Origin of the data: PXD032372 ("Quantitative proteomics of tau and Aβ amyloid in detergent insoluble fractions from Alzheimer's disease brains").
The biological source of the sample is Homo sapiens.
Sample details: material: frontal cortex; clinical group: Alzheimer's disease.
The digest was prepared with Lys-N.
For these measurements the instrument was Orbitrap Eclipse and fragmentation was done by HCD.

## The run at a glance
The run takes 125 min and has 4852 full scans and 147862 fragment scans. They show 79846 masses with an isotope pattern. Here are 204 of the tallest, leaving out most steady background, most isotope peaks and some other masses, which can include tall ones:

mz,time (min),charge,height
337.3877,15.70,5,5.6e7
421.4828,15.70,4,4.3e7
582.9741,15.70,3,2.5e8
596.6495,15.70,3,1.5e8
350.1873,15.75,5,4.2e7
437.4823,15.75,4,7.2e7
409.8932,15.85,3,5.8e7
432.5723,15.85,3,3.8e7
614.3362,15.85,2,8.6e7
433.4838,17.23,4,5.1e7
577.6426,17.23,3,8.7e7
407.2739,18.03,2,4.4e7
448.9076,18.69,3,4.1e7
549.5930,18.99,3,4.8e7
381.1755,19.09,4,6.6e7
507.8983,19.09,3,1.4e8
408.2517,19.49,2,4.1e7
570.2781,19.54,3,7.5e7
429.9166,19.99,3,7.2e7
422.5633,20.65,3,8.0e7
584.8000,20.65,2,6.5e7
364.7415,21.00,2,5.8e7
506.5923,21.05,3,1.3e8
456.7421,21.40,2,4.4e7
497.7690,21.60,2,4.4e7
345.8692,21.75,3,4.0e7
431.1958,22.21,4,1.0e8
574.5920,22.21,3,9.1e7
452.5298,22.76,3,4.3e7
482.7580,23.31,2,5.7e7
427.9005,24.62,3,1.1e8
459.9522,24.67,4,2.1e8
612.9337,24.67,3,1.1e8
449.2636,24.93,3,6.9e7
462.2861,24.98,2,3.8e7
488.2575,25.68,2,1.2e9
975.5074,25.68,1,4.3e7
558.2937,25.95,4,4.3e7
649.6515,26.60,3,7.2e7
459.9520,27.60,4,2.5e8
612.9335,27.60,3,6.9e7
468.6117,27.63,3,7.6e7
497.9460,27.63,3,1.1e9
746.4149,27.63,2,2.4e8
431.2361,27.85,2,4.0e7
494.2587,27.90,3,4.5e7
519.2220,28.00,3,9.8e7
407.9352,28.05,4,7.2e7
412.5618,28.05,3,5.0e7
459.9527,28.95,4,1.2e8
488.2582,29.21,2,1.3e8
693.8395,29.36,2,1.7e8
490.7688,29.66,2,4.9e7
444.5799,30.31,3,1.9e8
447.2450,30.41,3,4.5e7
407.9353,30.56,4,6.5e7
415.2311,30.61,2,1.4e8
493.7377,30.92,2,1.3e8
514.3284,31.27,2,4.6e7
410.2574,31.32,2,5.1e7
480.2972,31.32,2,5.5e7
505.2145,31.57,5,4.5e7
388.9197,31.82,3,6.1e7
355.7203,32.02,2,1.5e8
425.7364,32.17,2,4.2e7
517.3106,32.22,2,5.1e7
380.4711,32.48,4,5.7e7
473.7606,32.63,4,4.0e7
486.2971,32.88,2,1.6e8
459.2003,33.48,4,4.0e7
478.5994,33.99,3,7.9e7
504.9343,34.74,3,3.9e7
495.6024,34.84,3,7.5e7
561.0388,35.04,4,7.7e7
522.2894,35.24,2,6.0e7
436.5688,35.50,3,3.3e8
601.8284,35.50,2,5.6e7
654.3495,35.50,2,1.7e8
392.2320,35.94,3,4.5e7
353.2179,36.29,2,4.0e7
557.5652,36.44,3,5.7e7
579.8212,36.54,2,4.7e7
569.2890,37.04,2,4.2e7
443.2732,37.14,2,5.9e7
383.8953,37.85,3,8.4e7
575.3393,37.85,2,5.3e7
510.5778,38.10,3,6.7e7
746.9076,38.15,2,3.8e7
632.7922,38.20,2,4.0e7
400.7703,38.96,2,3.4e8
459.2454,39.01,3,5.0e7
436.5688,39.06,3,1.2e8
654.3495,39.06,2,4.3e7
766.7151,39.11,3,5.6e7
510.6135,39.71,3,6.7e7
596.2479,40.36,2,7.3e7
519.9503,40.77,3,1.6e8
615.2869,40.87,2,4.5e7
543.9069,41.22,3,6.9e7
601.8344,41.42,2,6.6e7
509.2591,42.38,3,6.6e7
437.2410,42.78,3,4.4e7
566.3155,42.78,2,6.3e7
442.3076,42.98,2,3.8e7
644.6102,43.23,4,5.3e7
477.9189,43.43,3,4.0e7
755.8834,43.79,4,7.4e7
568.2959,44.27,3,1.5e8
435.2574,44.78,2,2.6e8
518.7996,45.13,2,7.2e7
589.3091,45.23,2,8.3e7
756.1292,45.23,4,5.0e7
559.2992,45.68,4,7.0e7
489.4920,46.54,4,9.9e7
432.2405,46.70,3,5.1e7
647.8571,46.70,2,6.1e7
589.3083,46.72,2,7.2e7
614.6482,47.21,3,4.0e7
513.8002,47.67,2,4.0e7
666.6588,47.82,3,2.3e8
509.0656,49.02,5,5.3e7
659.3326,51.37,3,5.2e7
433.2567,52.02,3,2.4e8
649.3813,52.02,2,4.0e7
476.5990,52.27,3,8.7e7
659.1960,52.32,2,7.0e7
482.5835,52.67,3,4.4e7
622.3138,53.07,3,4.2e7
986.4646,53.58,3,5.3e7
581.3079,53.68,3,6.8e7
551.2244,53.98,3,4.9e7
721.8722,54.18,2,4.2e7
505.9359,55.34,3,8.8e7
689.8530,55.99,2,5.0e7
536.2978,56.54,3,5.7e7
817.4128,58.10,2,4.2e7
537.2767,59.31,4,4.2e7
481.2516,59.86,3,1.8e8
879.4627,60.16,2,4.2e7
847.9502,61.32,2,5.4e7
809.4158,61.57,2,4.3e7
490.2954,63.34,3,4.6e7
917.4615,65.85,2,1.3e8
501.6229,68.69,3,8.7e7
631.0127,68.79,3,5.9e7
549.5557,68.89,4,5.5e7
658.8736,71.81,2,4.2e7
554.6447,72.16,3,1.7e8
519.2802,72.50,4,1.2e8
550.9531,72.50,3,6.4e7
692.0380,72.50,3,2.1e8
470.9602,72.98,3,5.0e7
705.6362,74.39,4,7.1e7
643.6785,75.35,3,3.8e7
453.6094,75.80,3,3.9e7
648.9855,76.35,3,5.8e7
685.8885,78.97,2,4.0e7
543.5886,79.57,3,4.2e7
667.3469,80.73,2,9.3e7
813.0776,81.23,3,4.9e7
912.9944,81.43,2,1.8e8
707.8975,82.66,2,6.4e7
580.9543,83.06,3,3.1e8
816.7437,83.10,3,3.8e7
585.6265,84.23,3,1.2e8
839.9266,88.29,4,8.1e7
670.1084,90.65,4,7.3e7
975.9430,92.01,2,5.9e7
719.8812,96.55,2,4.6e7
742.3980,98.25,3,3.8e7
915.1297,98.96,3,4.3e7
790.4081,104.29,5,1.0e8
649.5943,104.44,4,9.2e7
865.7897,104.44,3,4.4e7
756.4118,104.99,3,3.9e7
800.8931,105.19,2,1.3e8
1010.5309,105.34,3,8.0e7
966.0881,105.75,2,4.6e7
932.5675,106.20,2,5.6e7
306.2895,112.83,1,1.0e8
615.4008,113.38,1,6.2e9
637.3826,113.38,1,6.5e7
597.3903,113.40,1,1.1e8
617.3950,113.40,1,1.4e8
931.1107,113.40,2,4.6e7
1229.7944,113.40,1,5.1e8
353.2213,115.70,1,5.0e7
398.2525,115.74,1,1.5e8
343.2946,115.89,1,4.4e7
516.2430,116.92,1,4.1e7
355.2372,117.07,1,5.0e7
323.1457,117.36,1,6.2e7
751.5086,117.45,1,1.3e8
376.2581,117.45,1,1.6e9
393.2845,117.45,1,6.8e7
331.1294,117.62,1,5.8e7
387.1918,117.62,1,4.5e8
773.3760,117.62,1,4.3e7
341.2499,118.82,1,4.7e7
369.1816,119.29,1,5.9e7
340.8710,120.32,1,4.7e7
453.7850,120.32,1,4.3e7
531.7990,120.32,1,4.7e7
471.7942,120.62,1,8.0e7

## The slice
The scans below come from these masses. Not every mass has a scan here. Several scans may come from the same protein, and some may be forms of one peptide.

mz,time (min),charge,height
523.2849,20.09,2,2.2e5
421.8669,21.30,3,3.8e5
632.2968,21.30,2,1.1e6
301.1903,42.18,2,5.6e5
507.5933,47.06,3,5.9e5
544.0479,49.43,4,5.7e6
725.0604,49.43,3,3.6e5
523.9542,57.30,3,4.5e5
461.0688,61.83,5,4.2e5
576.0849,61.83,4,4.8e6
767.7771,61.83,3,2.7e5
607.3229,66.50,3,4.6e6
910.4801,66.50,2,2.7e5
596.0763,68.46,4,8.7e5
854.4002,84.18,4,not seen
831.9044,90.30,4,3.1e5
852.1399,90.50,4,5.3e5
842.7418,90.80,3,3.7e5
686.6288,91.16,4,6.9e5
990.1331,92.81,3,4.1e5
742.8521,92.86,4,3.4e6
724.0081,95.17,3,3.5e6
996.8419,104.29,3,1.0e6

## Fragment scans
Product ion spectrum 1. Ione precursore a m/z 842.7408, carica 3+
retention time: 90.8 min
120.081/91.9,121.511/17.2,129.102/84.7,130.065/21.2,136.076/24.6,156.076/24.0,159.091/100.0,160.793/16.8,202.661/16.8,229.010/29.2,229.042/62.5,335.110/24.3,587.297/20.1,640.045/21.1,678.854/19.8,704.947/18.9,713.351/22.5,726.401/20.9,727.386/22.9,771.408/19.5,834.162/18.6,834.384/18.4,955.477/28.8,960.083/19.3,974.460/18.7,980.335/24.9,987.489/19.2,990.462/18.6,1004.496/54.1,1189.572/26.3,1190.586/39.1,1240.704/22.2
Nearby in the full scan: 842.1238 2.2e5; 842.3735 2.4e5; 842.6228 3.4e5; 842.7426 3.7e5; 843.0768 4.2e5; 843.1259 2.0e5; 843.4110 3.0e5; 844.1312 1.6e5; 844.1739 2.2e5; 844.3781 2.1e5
Plausible peptides: {"KSEEITTGSAWFSFLESHNKLD": "fairly high, 90%"}
Peak identities: imm(W) 159.091, imm(F) 120.081, y8 955.477, y10 1189.572, y6 713.351, b5 587.297, b15-NH3²⁺ 834.384

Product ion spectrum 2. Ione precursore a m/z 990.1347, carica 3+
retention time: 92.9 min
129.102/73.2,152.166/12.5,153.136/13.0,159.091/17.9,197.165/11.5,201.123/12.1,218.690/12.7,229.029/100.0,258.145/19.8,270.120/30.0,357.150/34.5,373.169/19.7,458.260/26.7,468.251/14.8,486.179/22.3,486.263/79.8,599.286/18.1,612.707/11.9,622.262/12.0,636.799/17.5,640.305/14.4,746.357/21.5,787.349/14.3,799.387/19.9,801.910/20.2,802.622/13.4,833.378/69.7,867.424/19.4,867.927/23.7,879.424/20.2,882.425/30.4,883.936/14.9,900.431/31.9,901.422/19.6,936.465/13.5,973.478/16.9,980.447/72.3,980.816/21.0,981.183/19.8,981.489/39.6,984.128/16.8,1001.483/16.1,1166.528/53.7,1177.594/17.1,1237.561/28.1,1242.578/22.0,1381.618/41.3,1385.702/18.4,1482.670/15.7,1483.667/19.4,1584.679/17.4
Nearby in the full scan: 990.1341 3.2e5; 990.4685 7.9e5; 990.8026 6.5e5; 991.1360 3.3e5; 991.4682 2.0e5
Plausible peptides: {"KEDIPSEKSEEITTGSAWFSFLESHN": "high, 99%"}
Peak identities: b4 486.263, y8 980.447, y7 833.378, y9 1166.528, y12 1381.618, y3 357.150, y2 270.120, y10 1237.561, a4 458.260, y6 746.357, b7 799.387, b2 258.145, b3 373.169, y13 M+1 1483.667, b12 1385.702, y5 599.286, imm(W) 159.091, b11²⁺ 636.799, p-H2O³⁺ 984.128, y13 1482.670, b4-H2O 468.251

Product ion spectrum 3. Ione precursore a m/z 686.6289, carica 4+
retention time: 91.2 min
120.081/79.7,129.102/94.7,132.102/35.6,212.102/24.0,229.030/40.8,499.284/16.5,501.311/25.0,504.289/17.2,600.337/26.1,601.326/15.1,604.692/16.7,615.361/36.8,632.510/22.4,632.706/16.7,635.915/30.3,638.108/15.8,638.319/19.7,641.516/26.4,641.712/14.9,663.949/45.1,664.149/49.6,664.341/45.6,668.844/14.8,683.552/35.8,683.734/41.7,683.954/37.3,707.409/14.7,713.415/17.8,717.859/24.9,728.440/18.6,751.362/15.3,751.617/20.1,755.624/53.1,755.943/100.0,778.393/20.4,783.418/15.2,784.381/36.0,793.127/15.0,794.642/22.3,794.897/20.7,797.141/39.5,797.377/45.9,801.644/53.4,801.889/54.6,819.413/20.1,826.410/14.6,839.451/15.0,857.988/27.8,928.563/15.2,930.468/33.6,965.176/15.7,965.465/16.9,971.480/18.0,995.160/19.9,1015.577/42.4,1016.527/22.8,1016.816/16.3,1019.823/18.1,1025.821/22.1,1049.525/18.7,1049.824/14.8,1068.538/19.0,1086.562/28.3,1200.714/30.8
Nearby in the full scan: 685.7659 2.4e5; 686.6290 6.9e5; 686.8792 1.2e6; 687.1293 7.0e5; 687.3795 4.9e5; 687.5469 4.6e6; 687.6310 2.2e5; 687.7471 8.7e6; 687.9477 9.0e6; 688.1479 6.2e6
Plausible peptides: {"KDGVVTIGC[Carbamidomethyl]VGFPNVGKSSLINGLVGR": "high, 99%"}
Peak identities: y15²⁺ 755.943, imm(F) 120.081, y10 1015.577, y6 615.361, b9 930.468, y12 1200.714, b11 1086.562, y17²⁺ 857.988, b6 600.337, y5 501.311, b11-H2O 1068.538, y7 728.440, b7 713.415, y15³⁺ 504.289, b5 499.284, y9 928.563, y14²⁺ 707.409

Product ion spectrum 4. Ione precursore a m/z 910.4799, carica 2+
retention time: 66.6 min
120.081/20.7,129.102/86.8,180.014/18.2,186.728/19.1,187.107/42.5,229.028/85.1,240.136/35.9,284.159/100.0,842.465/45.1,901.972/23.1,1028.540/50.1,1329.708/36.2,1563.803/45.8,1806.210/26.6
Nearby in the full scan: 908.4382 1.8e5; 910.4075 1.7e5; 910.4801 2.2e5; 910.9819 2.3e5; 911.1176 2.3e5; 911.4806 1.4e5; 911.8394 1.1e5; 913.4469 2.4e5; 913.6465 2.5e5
Plausible peptides: {"KQSFTTVADTPENLRL": "fairly high, 90%"}
Peak identities: y9 1028.540, y14 1563.803, y7 842.465, y12 1329.708, b2-NH3 240.136, p-NH3²⁺ 901.972, imm(F) 120.081

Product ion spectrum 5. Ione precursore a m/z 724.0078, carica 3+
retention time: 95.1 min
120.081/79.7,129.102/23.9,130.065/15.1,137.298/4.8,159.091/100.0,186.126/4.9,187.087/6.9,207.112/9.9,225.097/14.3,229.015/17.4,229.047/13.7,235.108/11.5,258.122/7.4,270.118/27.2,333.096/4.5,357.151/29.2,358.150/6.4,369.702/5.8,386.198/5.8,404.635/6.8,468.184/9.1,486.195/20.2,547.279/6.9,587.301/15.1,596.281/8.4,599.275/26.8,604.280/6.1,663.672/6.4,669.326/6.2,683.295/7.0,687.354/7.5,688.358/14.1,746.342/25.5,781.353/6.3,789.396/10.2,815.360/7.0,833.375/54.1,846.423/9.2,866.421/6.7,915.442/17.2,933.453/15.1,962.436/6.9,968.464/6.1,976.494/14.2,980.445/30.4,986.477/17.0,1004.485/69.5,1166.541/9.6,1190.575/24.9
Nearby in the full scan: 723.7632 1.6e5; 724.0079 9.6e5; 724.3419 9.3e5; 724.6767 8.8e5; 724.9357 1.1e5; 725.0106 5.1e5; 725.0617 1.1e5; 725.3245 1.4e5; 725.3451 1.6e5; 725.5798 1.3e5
Compared with scan 1, the neutral mass is about 356.20 Da lighter. Shared peaks include that scan's b5. Moved by the same mass: that scan's y6 to 357.151 (y3 here), y8 to 599.275 (y5 here), y10 to 833.375 (y7 here).
Plausible peptides: {"KSEEITTGSAWFSFLESHN": "high, 99%"}
Peak identities: imm(W) 159.091, imm(F) 120.081, b10 1004.485, y7 833.375, y8 980.445, y3 357.151, y2 270.118, y5 599.275, y6 746.342, b11 1190.575, y4 486.195, b9-H2O 915.442, b10-H2O 986.477, b5 587.301, b9 933.453, int SH 225.097, a10 976.494, b6 688.358, int FS 235.108, b7 789.396, int FS-CO 207.112, y9 1166.541, b8 846.423, y4-H2O 468.184, int AW 258.122, y7-H2O 815.360, y8-H2O 962.436, b12²⁺ 669.326, b7-H2O²⁺ 386.198

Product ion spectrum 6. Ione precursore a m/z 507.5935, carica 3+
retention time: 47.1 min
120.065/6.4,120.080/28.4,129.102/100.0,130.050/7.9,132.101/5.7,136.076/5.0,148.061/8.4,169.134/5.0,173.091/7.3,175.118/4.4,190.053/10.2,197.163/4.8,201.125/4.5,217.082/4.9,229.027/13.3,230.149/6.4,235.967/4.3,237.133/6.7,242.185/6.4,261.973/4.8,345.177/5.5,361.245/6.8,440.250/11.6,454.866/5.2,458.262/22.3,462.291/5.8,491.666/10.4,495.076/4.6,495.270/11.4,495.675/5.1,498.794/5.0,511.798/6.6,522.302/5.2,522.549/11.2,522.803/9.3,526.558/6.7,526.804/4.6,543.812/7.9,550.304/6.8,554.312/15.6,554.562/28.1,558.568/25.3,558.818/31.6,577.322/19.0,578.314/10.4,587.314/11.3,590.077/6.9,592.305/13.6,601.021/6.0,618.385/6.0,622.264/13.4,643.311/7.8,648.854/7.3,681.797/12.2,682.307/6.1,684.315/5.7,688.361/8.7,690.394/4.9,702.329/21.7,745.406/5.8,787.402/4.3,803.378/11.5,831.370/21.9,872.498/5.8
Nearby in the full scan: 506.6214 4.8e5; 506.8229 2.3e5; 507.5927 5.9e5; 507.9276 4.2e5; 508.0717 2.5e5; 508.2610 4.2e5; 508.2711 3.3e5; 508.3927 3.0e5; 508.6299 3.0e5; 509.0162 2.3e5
Plausible peptides: {"KISEEDELDTKLT": "high, 99%"}
Peak identities: b4 458.262, b7 831.370, b6 702.329, y5 577.322, b4-H2O 440.250, a7 803.378, y3 361.245, b2 242.185, y1 120.065, y4 462.291, b6-H2O 684.315, int DTK 345.177, y6 690.394

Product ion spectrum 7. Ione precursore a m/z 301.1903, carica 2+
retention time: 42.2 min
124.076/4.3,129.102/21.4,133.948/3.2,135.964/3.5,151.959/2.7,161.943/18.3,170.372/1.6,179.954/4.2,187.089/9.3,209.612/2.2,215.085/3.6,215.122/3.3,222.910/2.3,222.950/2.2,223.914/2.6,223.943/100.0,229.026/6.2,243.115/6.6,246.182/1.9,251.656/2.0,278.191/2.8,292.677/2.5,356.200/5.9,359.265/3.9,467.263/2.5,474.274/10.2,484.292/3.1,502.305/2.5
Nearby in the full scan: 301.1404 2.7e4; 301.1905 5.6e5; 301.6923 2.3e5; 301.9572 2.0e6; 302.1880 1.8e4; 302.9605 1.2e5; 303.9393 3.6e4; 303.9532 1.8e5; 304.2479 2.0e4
Plausible peptides: no reliable match

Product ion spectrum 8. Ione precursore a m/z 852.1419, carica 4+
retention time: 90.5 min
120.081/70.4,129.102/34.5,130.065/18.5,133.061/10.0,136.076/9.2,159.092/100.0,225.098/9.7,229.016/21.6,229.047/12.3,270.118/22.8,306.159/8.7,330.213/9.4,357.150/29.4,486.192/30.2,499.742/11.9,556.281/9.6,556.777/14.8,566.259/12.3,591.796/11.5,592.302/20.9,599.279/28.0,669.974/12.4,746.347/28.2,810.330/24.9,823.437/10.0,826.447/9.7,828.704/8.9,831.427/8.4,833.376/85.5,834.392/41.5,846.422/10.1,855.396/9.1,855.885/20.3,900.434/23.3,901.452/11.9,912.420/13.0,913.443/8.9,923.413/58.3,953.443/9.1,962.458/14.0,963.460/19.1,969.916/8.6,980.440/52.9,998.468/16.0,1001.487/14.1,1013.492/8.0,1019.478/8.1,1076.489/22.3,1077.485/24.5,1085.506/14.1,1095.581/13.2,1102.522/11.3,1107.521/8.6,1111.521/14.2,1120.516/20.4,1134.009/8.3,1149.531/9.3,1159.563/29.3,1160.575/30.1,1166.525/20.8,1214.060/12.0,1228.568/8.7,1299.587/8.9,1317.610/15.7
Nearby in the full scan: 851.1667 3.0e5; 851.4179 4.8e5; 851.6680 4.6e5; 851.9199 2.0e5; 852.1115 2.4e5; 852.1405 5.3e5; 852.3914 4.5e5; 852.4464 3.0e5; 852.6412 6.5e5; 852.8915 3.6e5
Compared with scan 2, this peptide measures about 437.16 Da heavier. The peaks in common include that scan's y2, y3, y5, y6, y7, y8 and y9. Shifted by that mass: that scan's b3 to 810.330 (b7 here), b4 to 923.413 (b8 here).
Plausible peptides: {"KSAC[Trioxidation]KEDIPSEKSEEITTGSAWFSFLESHN": "fairly high, 85%"}
Peak identities: imm(W) 159.092, y7 833.376, imm(F) 120.081, b8 923.413, y8 980.440, y4 486.192, y3 357.150, y6 746.347, y5 599.279, b7 810.330, y2 270.118, b20-NH3²⁺ 1076.489, y9 1166.525, b21²⁺ 1120.516, y19²⁺ 1085.506, b5 566.259, y1 133.061, int SH 225.098, b17-H2O²⁺ 953.443

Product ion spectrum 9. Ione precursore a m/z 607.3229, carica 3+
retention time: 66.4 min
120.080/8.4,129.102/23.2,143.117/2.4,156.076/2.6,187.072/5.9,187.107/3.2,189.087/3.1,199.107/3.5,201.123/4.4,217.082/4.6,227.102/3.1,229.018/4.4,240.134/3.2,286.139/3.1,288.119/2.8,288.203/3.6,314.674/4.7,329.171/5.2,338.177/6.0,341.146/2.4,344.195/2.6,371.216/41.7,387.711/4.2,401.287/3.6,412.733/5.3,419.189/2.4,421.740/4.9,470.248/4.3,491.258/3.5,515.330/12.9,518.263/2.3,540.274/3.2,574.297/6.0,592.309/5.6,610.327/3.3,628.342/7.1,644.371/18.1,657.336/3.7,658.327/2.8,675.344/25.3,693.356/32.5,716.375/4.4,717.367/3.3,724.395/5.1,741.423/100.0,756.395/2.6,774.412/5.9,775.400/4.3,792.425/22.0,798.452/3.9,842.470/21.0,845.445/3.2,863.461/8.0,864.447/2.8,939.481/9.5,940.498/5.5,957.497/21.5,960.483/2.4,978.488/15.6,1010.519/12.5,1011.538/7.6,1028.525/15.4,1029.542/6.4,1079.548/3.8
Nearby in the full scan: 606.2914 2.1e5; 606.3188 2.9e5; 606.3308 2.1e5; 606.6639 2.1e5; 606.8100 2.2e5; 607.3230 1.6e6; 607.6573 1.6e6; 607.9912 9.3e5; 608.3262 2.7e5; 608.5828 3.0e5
Plausible peptides: {"KQSFTTVADTPENLRL": "high, 99%"}
Peak identities: y6 741.423, y6²⁺ 371.216, b6 693.356, b6-H2O 675.344, b7 792.425, y8 957.497, y7 842.470, y5 644.371, b9 978.488, y4 515.330, y9-H2O 1010.519, y8-H2O 939.481, b2-H2O²⁺ 120.080, b8 863.461, b6-H2O²⁺ 338.177, b5-H2O 574.297, b7-H2O 774.412, int AD 187.072, b5 592.309, y7-H2O²⁺ 412.733, y6-NH3 724.395, y7²⁺ 421.740, int DT 217.082, int TV 201.123, b7-NH3 775.400, y8-H2O²⁺ 470.248, b7-H2O²⁺ 387.711, y3 401.287, y2 288.203, int TP 199.107, b4 491.258, int PENLR 610.327, b2-NH3 240.134, b10²⁺ 540.274, b8-H2O 845.445, int DT-CO 189.087, int PE 227.102, int VAD 286.139, int ADT 288.119, b3 344.195, int PEN 341.146, b9-H2O 960.483

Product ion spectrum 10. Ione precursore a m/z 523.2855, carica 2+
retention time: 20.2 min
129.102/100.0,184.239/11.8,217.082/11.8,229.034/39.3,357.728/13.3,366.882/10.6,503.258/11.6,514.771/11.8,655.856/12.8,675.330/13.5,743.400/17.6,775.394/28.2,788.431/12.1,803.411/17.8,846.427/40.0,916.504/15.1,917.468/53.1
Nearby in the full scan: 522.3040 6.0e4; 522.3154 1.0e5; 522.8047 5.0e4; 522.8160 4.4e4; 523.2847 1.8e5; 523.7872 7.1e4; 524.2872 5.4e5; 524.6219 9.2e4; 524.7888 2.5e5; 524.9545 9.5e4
Plausible peptides: no reliable match

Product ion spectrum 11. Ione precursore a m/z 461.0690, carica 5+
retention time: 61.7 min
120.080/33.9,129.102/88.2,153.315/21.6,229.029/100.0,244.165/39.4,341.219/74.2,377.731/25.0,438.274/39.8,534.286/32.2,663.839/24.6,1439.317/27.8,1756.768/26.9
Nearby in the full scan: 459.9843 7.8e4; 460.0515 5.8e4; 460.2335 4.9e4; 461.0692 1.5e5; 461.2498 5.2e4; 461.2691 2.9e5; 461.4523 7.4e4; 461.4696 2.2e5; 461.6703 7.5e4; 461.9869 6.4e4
Plausible peptides: {"KDIIRQPSEEEIIKLAPPPK": "fairly high, 90%"}
Peak identities: y1-H2O 129.102, y3 341.219, y4 438.274, y2 244.165, b9²⁺ 534.286, b6²⁺ 377.731

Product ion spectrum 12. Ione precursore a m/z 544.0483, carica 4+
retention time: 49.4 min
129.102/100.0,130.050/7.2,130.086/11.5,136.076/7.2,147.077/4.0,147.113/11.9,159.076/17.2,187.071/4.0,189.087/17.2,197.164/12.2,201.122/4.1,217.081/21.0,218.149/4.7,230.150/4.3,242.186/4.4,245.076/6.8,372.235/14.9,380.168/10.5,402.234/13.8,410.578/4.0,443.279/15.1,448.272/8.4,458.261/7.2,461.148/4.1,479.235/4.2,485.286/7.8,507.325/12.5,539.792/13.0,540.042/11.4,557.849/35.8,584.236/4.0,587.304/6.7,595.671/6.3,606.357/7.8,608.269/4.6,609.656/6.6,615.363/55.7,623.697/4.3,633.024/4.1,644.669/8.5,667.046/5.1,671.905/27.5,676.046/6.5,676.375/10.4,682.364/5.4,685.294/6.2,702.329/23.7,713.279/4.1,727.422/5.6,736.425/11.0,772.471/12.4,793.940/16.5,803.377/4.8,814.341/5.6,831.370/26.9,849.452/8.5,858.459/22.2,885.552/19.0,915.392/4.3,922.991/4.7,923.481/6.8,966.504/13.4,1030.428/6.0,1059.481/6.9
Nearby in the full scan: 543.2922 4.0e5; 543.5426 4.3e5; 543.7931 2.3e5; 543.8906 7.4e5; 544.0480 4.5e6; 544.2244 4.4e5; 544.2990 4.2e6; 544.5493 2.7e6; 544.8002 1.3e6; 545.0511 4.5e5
Against scan 6, the neutral mass is about 652.41 Da heavier. Shared peaks include that scan's b2, b4, b6 and b7. Shifted by that mass: scan 6's y1 to 772.471 (y7 here).
Plausible peptides: {"KISEEDELDTKLTRIPSAK": "high, 99%"}
Peak identities: y1-H2O 129.102, y11²⁺ 615.363, y10²⁺ 557.849, y12²⁺ 671.905, b7 831.370, b6 702.329, y15²⁺ 858.459, int SE 217.081, y8 885.552, int SE-CO 189.087, int SA 159.076, y14²⁺ 793.940, y8²⁺ 443.279, y10³⁺ 372.235, y4 402.234, y17²⁺ 966.504, p-NH3⁴⁺ 539.792, y9²⁺ 507.325, y7 772.471, y1 147.113, y1-NH3 130.086, p-NH3⁴⁺ M+1 540.042, y13²⁺ 736.425, y17³⁺ 644.669, y15-H2O²⁺ 849.452, y12³⁺ 448.272, y11-H2O²⁺ 606.357, b4 458.261, b9 1059.481, int ED 245.076, b5 587.304, b7-NH3 814.341, y13-H2O²⁺ 727.422, y18³⁺ 682.364, a7 803.377, y2 218.149, b2 242.186, int TK 230.150, y2-NH3 201.122, int SEED 461.148, y11³⁺ 410.578

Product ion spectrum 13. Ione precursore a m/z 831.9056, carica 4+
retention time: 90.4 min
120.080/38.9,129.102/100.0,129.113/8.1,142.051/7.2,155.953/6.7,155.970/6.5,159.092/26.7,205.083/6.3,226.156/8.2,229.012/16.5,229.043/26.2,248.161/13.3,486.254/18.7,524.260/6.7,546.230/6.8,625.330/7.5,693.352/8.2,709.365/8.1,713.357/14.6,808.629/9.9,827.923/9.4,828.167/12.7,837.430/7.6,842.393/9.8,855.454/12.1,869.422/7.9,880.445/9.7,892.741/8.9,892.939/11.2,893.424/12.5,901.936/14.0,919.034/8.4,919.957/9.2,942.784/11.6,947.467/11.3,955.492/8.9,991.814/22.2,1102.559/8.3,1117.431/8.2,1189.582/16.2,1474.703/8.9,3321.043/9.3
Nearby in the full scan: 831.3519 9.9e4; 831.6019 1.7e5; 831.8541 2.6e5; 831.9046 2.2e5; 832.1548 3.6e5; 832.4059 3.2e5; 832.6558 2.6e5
Relative to scan 2, the neutral mass is about 356.21 Da heavier. Shared peaks include scan 2's b4. Moved by the same mass: that scan's y3 to 713.357 (y6 here), y5 to 955.492 (y8 here), y6 to 1102.559 (y9 here), y7 to 1189.582 (y10 here).
Plausible peptides: {"KEDIPSEKSEEITTGSAWFSFLESHNKLD": "fairly high, 90%"}
Peak identities: imm(F) 120.080, imm(W) 159.092, b4 486.254, y10 1189.582, y6 713.357, b17²⁺ 901.936, b17-NH3²⁺ 893.424, b17-H2O²⁺ 892.939, y7 842.393, y16²⁺ 919.957, y8 955.492, y9 1102.559, b12²⁺ 693.352, y15²⁺ 869.422

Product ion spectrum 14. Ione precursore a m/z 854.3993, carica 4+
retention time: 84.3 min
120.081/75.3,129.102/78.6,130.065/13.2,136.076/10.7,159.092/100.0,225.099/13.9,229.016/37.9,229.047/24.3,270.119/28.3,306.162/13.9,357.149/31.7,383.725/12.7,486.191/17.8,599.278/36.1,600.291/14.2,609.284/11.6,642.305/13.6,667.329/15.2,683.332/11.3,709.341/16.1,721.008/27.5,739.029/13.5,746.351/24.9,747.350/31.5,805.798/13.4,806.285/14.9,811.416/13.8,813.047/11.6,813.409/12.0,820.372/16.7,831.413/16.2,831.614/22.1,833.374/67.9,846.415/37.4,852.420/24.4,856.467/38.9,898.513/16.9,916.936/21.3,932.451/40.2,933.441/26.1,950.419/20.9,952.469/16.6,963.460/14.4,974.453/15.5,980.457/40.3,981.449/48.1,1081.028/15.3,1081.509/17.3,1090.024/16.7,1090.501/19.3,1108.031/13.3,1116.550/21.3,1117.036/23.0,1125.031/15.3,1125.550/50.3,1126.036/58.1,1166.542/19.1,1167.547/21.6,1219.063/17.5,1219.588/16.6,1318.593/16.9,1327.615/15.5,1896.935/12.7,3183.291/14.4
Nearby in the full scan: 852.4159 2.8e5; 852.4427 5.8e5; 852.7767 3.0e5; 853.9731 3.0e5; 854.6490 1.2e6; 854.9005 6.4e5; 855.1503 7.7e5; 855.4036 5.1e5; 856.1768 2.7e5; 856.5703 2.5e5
Compared with scan 8, the neutral mass is about 9.03 Da heavier. The peaks in common include that scan's y2, y3, y4, y5, y6, y7, y8 and y9. Moved by the same mass, divided by the ion's charge: scan 8's b8 to 932.451, b21²⁺ to 1125.031.
Plausible peptides: {"KSAC[Carbamidomethyl]KEDIPSEKSEEITTGSAWFSFLESHN": "fairly high, 90%"}
Peak identities: imm(W) 159.092, imm(F) 120.081, y7 833.374, y8 980.457, b8 932.451, y5 599.278, y3 357.149, y2 270.119, y6 746.351, y9 M+1 1167.547, b10 1116.550, y9 1166.542, y4 486.191, b21²⁺ 1125.031

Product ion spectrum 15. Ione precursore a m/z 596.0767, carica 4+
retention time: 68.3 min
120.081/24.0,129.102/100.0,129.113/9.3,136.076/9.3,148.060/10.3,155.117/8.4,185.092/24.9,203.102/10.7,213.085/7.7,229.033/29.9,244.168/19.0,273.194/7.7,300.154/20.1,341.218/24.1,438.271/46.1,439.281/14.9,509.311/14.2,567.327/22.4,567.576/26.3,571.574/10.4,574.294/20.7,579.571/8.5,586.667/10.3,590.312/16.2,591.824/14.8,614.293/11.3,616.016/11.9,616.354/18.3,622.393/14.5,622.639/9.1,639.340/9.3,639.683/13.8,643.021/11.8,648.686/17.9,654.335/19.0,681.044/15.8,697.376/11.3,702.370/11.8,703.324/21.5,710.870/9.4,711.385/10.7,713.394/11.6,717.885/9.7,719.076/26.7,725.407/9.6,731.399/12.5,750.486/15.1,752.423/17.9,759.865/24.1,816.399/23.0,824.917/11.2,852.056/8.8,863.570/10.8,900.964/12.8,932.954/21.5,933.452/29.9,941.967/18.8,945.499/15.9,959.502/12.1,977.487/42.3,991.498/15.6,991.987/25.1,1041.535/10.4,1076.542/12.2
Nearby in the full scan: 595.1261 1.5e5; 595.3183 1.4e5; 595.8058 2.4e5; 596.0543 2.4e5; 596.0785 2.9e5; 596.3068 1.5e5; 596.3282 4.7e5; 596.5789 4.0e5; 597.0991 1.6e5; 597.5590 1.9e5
Compared with scan 11, the neutral mass is about 79.97 Da heavier. The peaks in common include that scan's y2, y3 and y4.
Plausible peptides: {"KDIIRQPS[Phospho]EEEIIKLAPPPK": "medium, 75%"}
Peak identities: y1-H2O 129.102, y4 438.271, b12²⁺ 759.865, y3 341.218, b13²⁺ 816.399, b11²⁺ 703.324, y2 244.168, b11-H3PO4²⁺ 654.335, b16³⁺ 648.686, y7 750.486, p-NH3⁴⁺ 591.824, y6 622.393, y5 509.311, b18³⁺ 713.394, y8 863.570, p-H3PO4⁴⁺ 571.574, b12-H3PO4²⁺ 710.870, imm(R) 129.113

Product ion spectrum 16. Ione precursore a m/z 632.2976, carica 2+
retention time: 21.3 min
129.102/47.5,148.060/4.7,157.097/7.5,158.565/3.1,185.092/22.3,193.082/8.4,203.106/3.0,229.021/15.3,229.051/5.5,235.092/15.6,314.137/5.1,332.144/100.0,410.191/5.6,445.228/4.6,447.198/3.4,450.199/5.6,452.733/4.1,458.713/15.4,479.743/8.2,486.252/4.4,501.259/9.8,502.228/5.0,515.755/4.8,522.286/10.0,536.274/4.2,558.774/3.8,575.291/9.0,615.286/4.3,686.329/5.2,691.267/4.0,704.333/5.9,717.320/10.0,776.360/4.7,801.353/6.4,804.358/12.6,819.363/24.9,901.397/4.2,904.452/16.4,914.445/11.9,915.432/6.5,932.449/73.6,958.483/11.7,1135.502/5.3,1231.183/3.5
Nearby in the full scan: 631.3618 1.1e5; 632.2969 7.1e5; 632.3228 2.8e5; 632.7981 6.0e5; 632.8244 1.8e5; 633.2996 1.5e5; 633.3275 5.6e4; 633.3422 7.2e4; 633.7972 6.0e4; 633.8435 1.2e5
Plausible peptides: {"KSAC[Carbamidomethyl]KEDIPSE": "high, 99%"}
Peak identities: y3 332.144, b8 932.449, b7 819.363, int PS 185.092, a8 904.452, y2 235.092, b8-H2O 914.445, b5 575.291, int PS-CO 157.097, b8-NH3 915.432, b7-H2O 801.353, b6 704.333, b7²⁺ 410.191, y10 1135.502, b6-H2O 686.329, y3-H2O 314.137, y1 148.060, y4 445.228, int KEDI 486.252, b10²⁺ 558.774, b4 447.198

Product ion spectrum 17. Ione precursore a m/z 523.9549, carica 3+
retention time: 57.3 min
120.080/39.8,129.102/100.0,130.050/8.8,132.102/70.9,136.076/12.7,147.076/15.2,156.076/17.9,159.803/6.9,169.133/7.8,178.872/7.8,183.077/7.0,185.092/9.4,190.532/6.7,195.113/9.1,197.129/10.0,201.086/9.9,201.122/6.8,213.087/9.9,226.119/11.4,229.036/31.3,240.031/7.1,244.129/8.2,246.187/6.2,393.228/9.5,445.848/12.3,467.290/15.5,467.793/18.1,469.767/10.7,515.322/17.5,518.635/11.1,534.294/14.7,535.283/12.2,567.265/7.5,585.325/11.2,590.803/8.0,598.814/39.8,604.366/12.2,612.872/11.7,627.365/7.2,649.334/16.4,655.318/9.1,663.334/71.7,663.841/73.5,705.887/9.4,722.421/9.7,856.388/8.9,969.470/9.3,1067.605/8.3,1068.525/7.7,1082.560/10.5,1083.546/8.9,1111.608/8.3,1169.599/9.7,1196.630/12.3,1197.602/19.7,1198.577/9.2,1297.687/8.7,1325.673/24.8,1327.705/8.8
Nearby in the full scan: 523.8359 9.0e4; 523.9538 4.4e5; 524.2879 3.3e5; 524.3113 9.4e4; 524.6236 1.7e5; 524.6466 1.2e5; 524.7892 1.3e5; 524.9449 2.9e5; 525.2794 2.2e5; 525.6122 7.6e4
Plausible peptides: {"KDIIRQPSEEEII": "high, 99%"}
Peak identities: b11²⁺ M+1 663.841, b11²⁺ 663.334, y1 132.102, b10²⁺ 598.814, b11 1325.673, b9²⁺ 534.294, b10 1196.630, b2-H2O 226.119, b8²⁺ 469.767, y9-H2O 1082.560, y9-NH3 1083.546, b9 1067.605, b2 244.129

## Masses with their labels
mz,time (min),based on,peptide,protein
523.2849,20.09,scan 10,not assigned,-
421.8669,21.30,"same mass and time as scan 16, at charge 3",KSAC[Carbamidomethyl]KEDIPSE,PEA15
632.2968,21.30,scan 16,KSAC[Carbamidomethyl]KEDIPSE,PEA15
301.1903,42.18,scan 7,not assigned,-
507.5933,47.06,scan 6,KISEEDELDTKLT,PEA15
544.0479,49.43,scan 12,KISEEDELDTKLTRIPSAK,PEA15
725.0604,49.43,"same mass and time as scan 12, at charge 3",KISEEDELDTKLTRIPSAK,PEA15
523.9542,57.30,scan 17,KDIIRQPSEEEII,PEA15
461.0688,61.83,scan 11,KDIIRQPSEEEIIKLAPPPK,PEA15
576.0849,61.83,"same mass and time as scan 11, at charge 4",KDIIRQPSEEEIIKLAPPPK,PEA15
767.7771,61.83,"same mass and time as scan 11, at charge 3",KDIIRQPSEEEIIKLAPPPK,PEA15
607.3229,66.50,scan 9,KQSFTTVADTPENLRL,NEBL
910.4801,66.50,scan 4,KQSFTTVADTPENLRL,NEBL
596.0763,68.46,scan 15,KDIIRQPS[Phospho]EEEIIKLAPPPK (uncertain),"PEA15, if the peptide is right"
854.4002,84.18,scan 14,KSAC[Carbamidomethyl]KEDIPSEKSEEITTGSAWFSFLESHN,PEA15
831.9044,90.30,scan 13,KEDIPSEKSEEITTGSAWFSFLESHNKLD,PEA15
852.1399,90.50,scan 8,KSAC[Trioxidation]KEDIPSEKSEEITTGSAWFSFLESHN,PEA15
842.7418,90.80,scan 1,KSEEITTGSAWFSFLESHNKLD,PEA15
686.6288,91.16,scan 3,KDGVVTIGC[Carbamidomethyl]VGFPNVGKSSLINGLVGR,GNL1
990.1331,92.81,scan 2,KEDIPSEKSEEITTGSAWFSFLESHN,PEA15
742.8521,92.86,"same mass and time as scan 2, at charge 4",KEDIPSEKSEEITTGSAWFSFLESHN,PEA15
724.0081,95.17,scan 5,KSEEITTGSAWFSFLESHN,PEA15
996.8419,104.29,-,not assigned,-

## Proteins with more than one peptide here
- Scans 1, 2, 5, 6, 8, 11, 12, 13, 14, 16 and 17: 10 peptides of Astrocytic phosphoprotein PEA-15 (PEA15, Q15121). These scans cover residues 24-56, 88-106 and 109-128 of its 130 residues. Scan 15 may belong here too.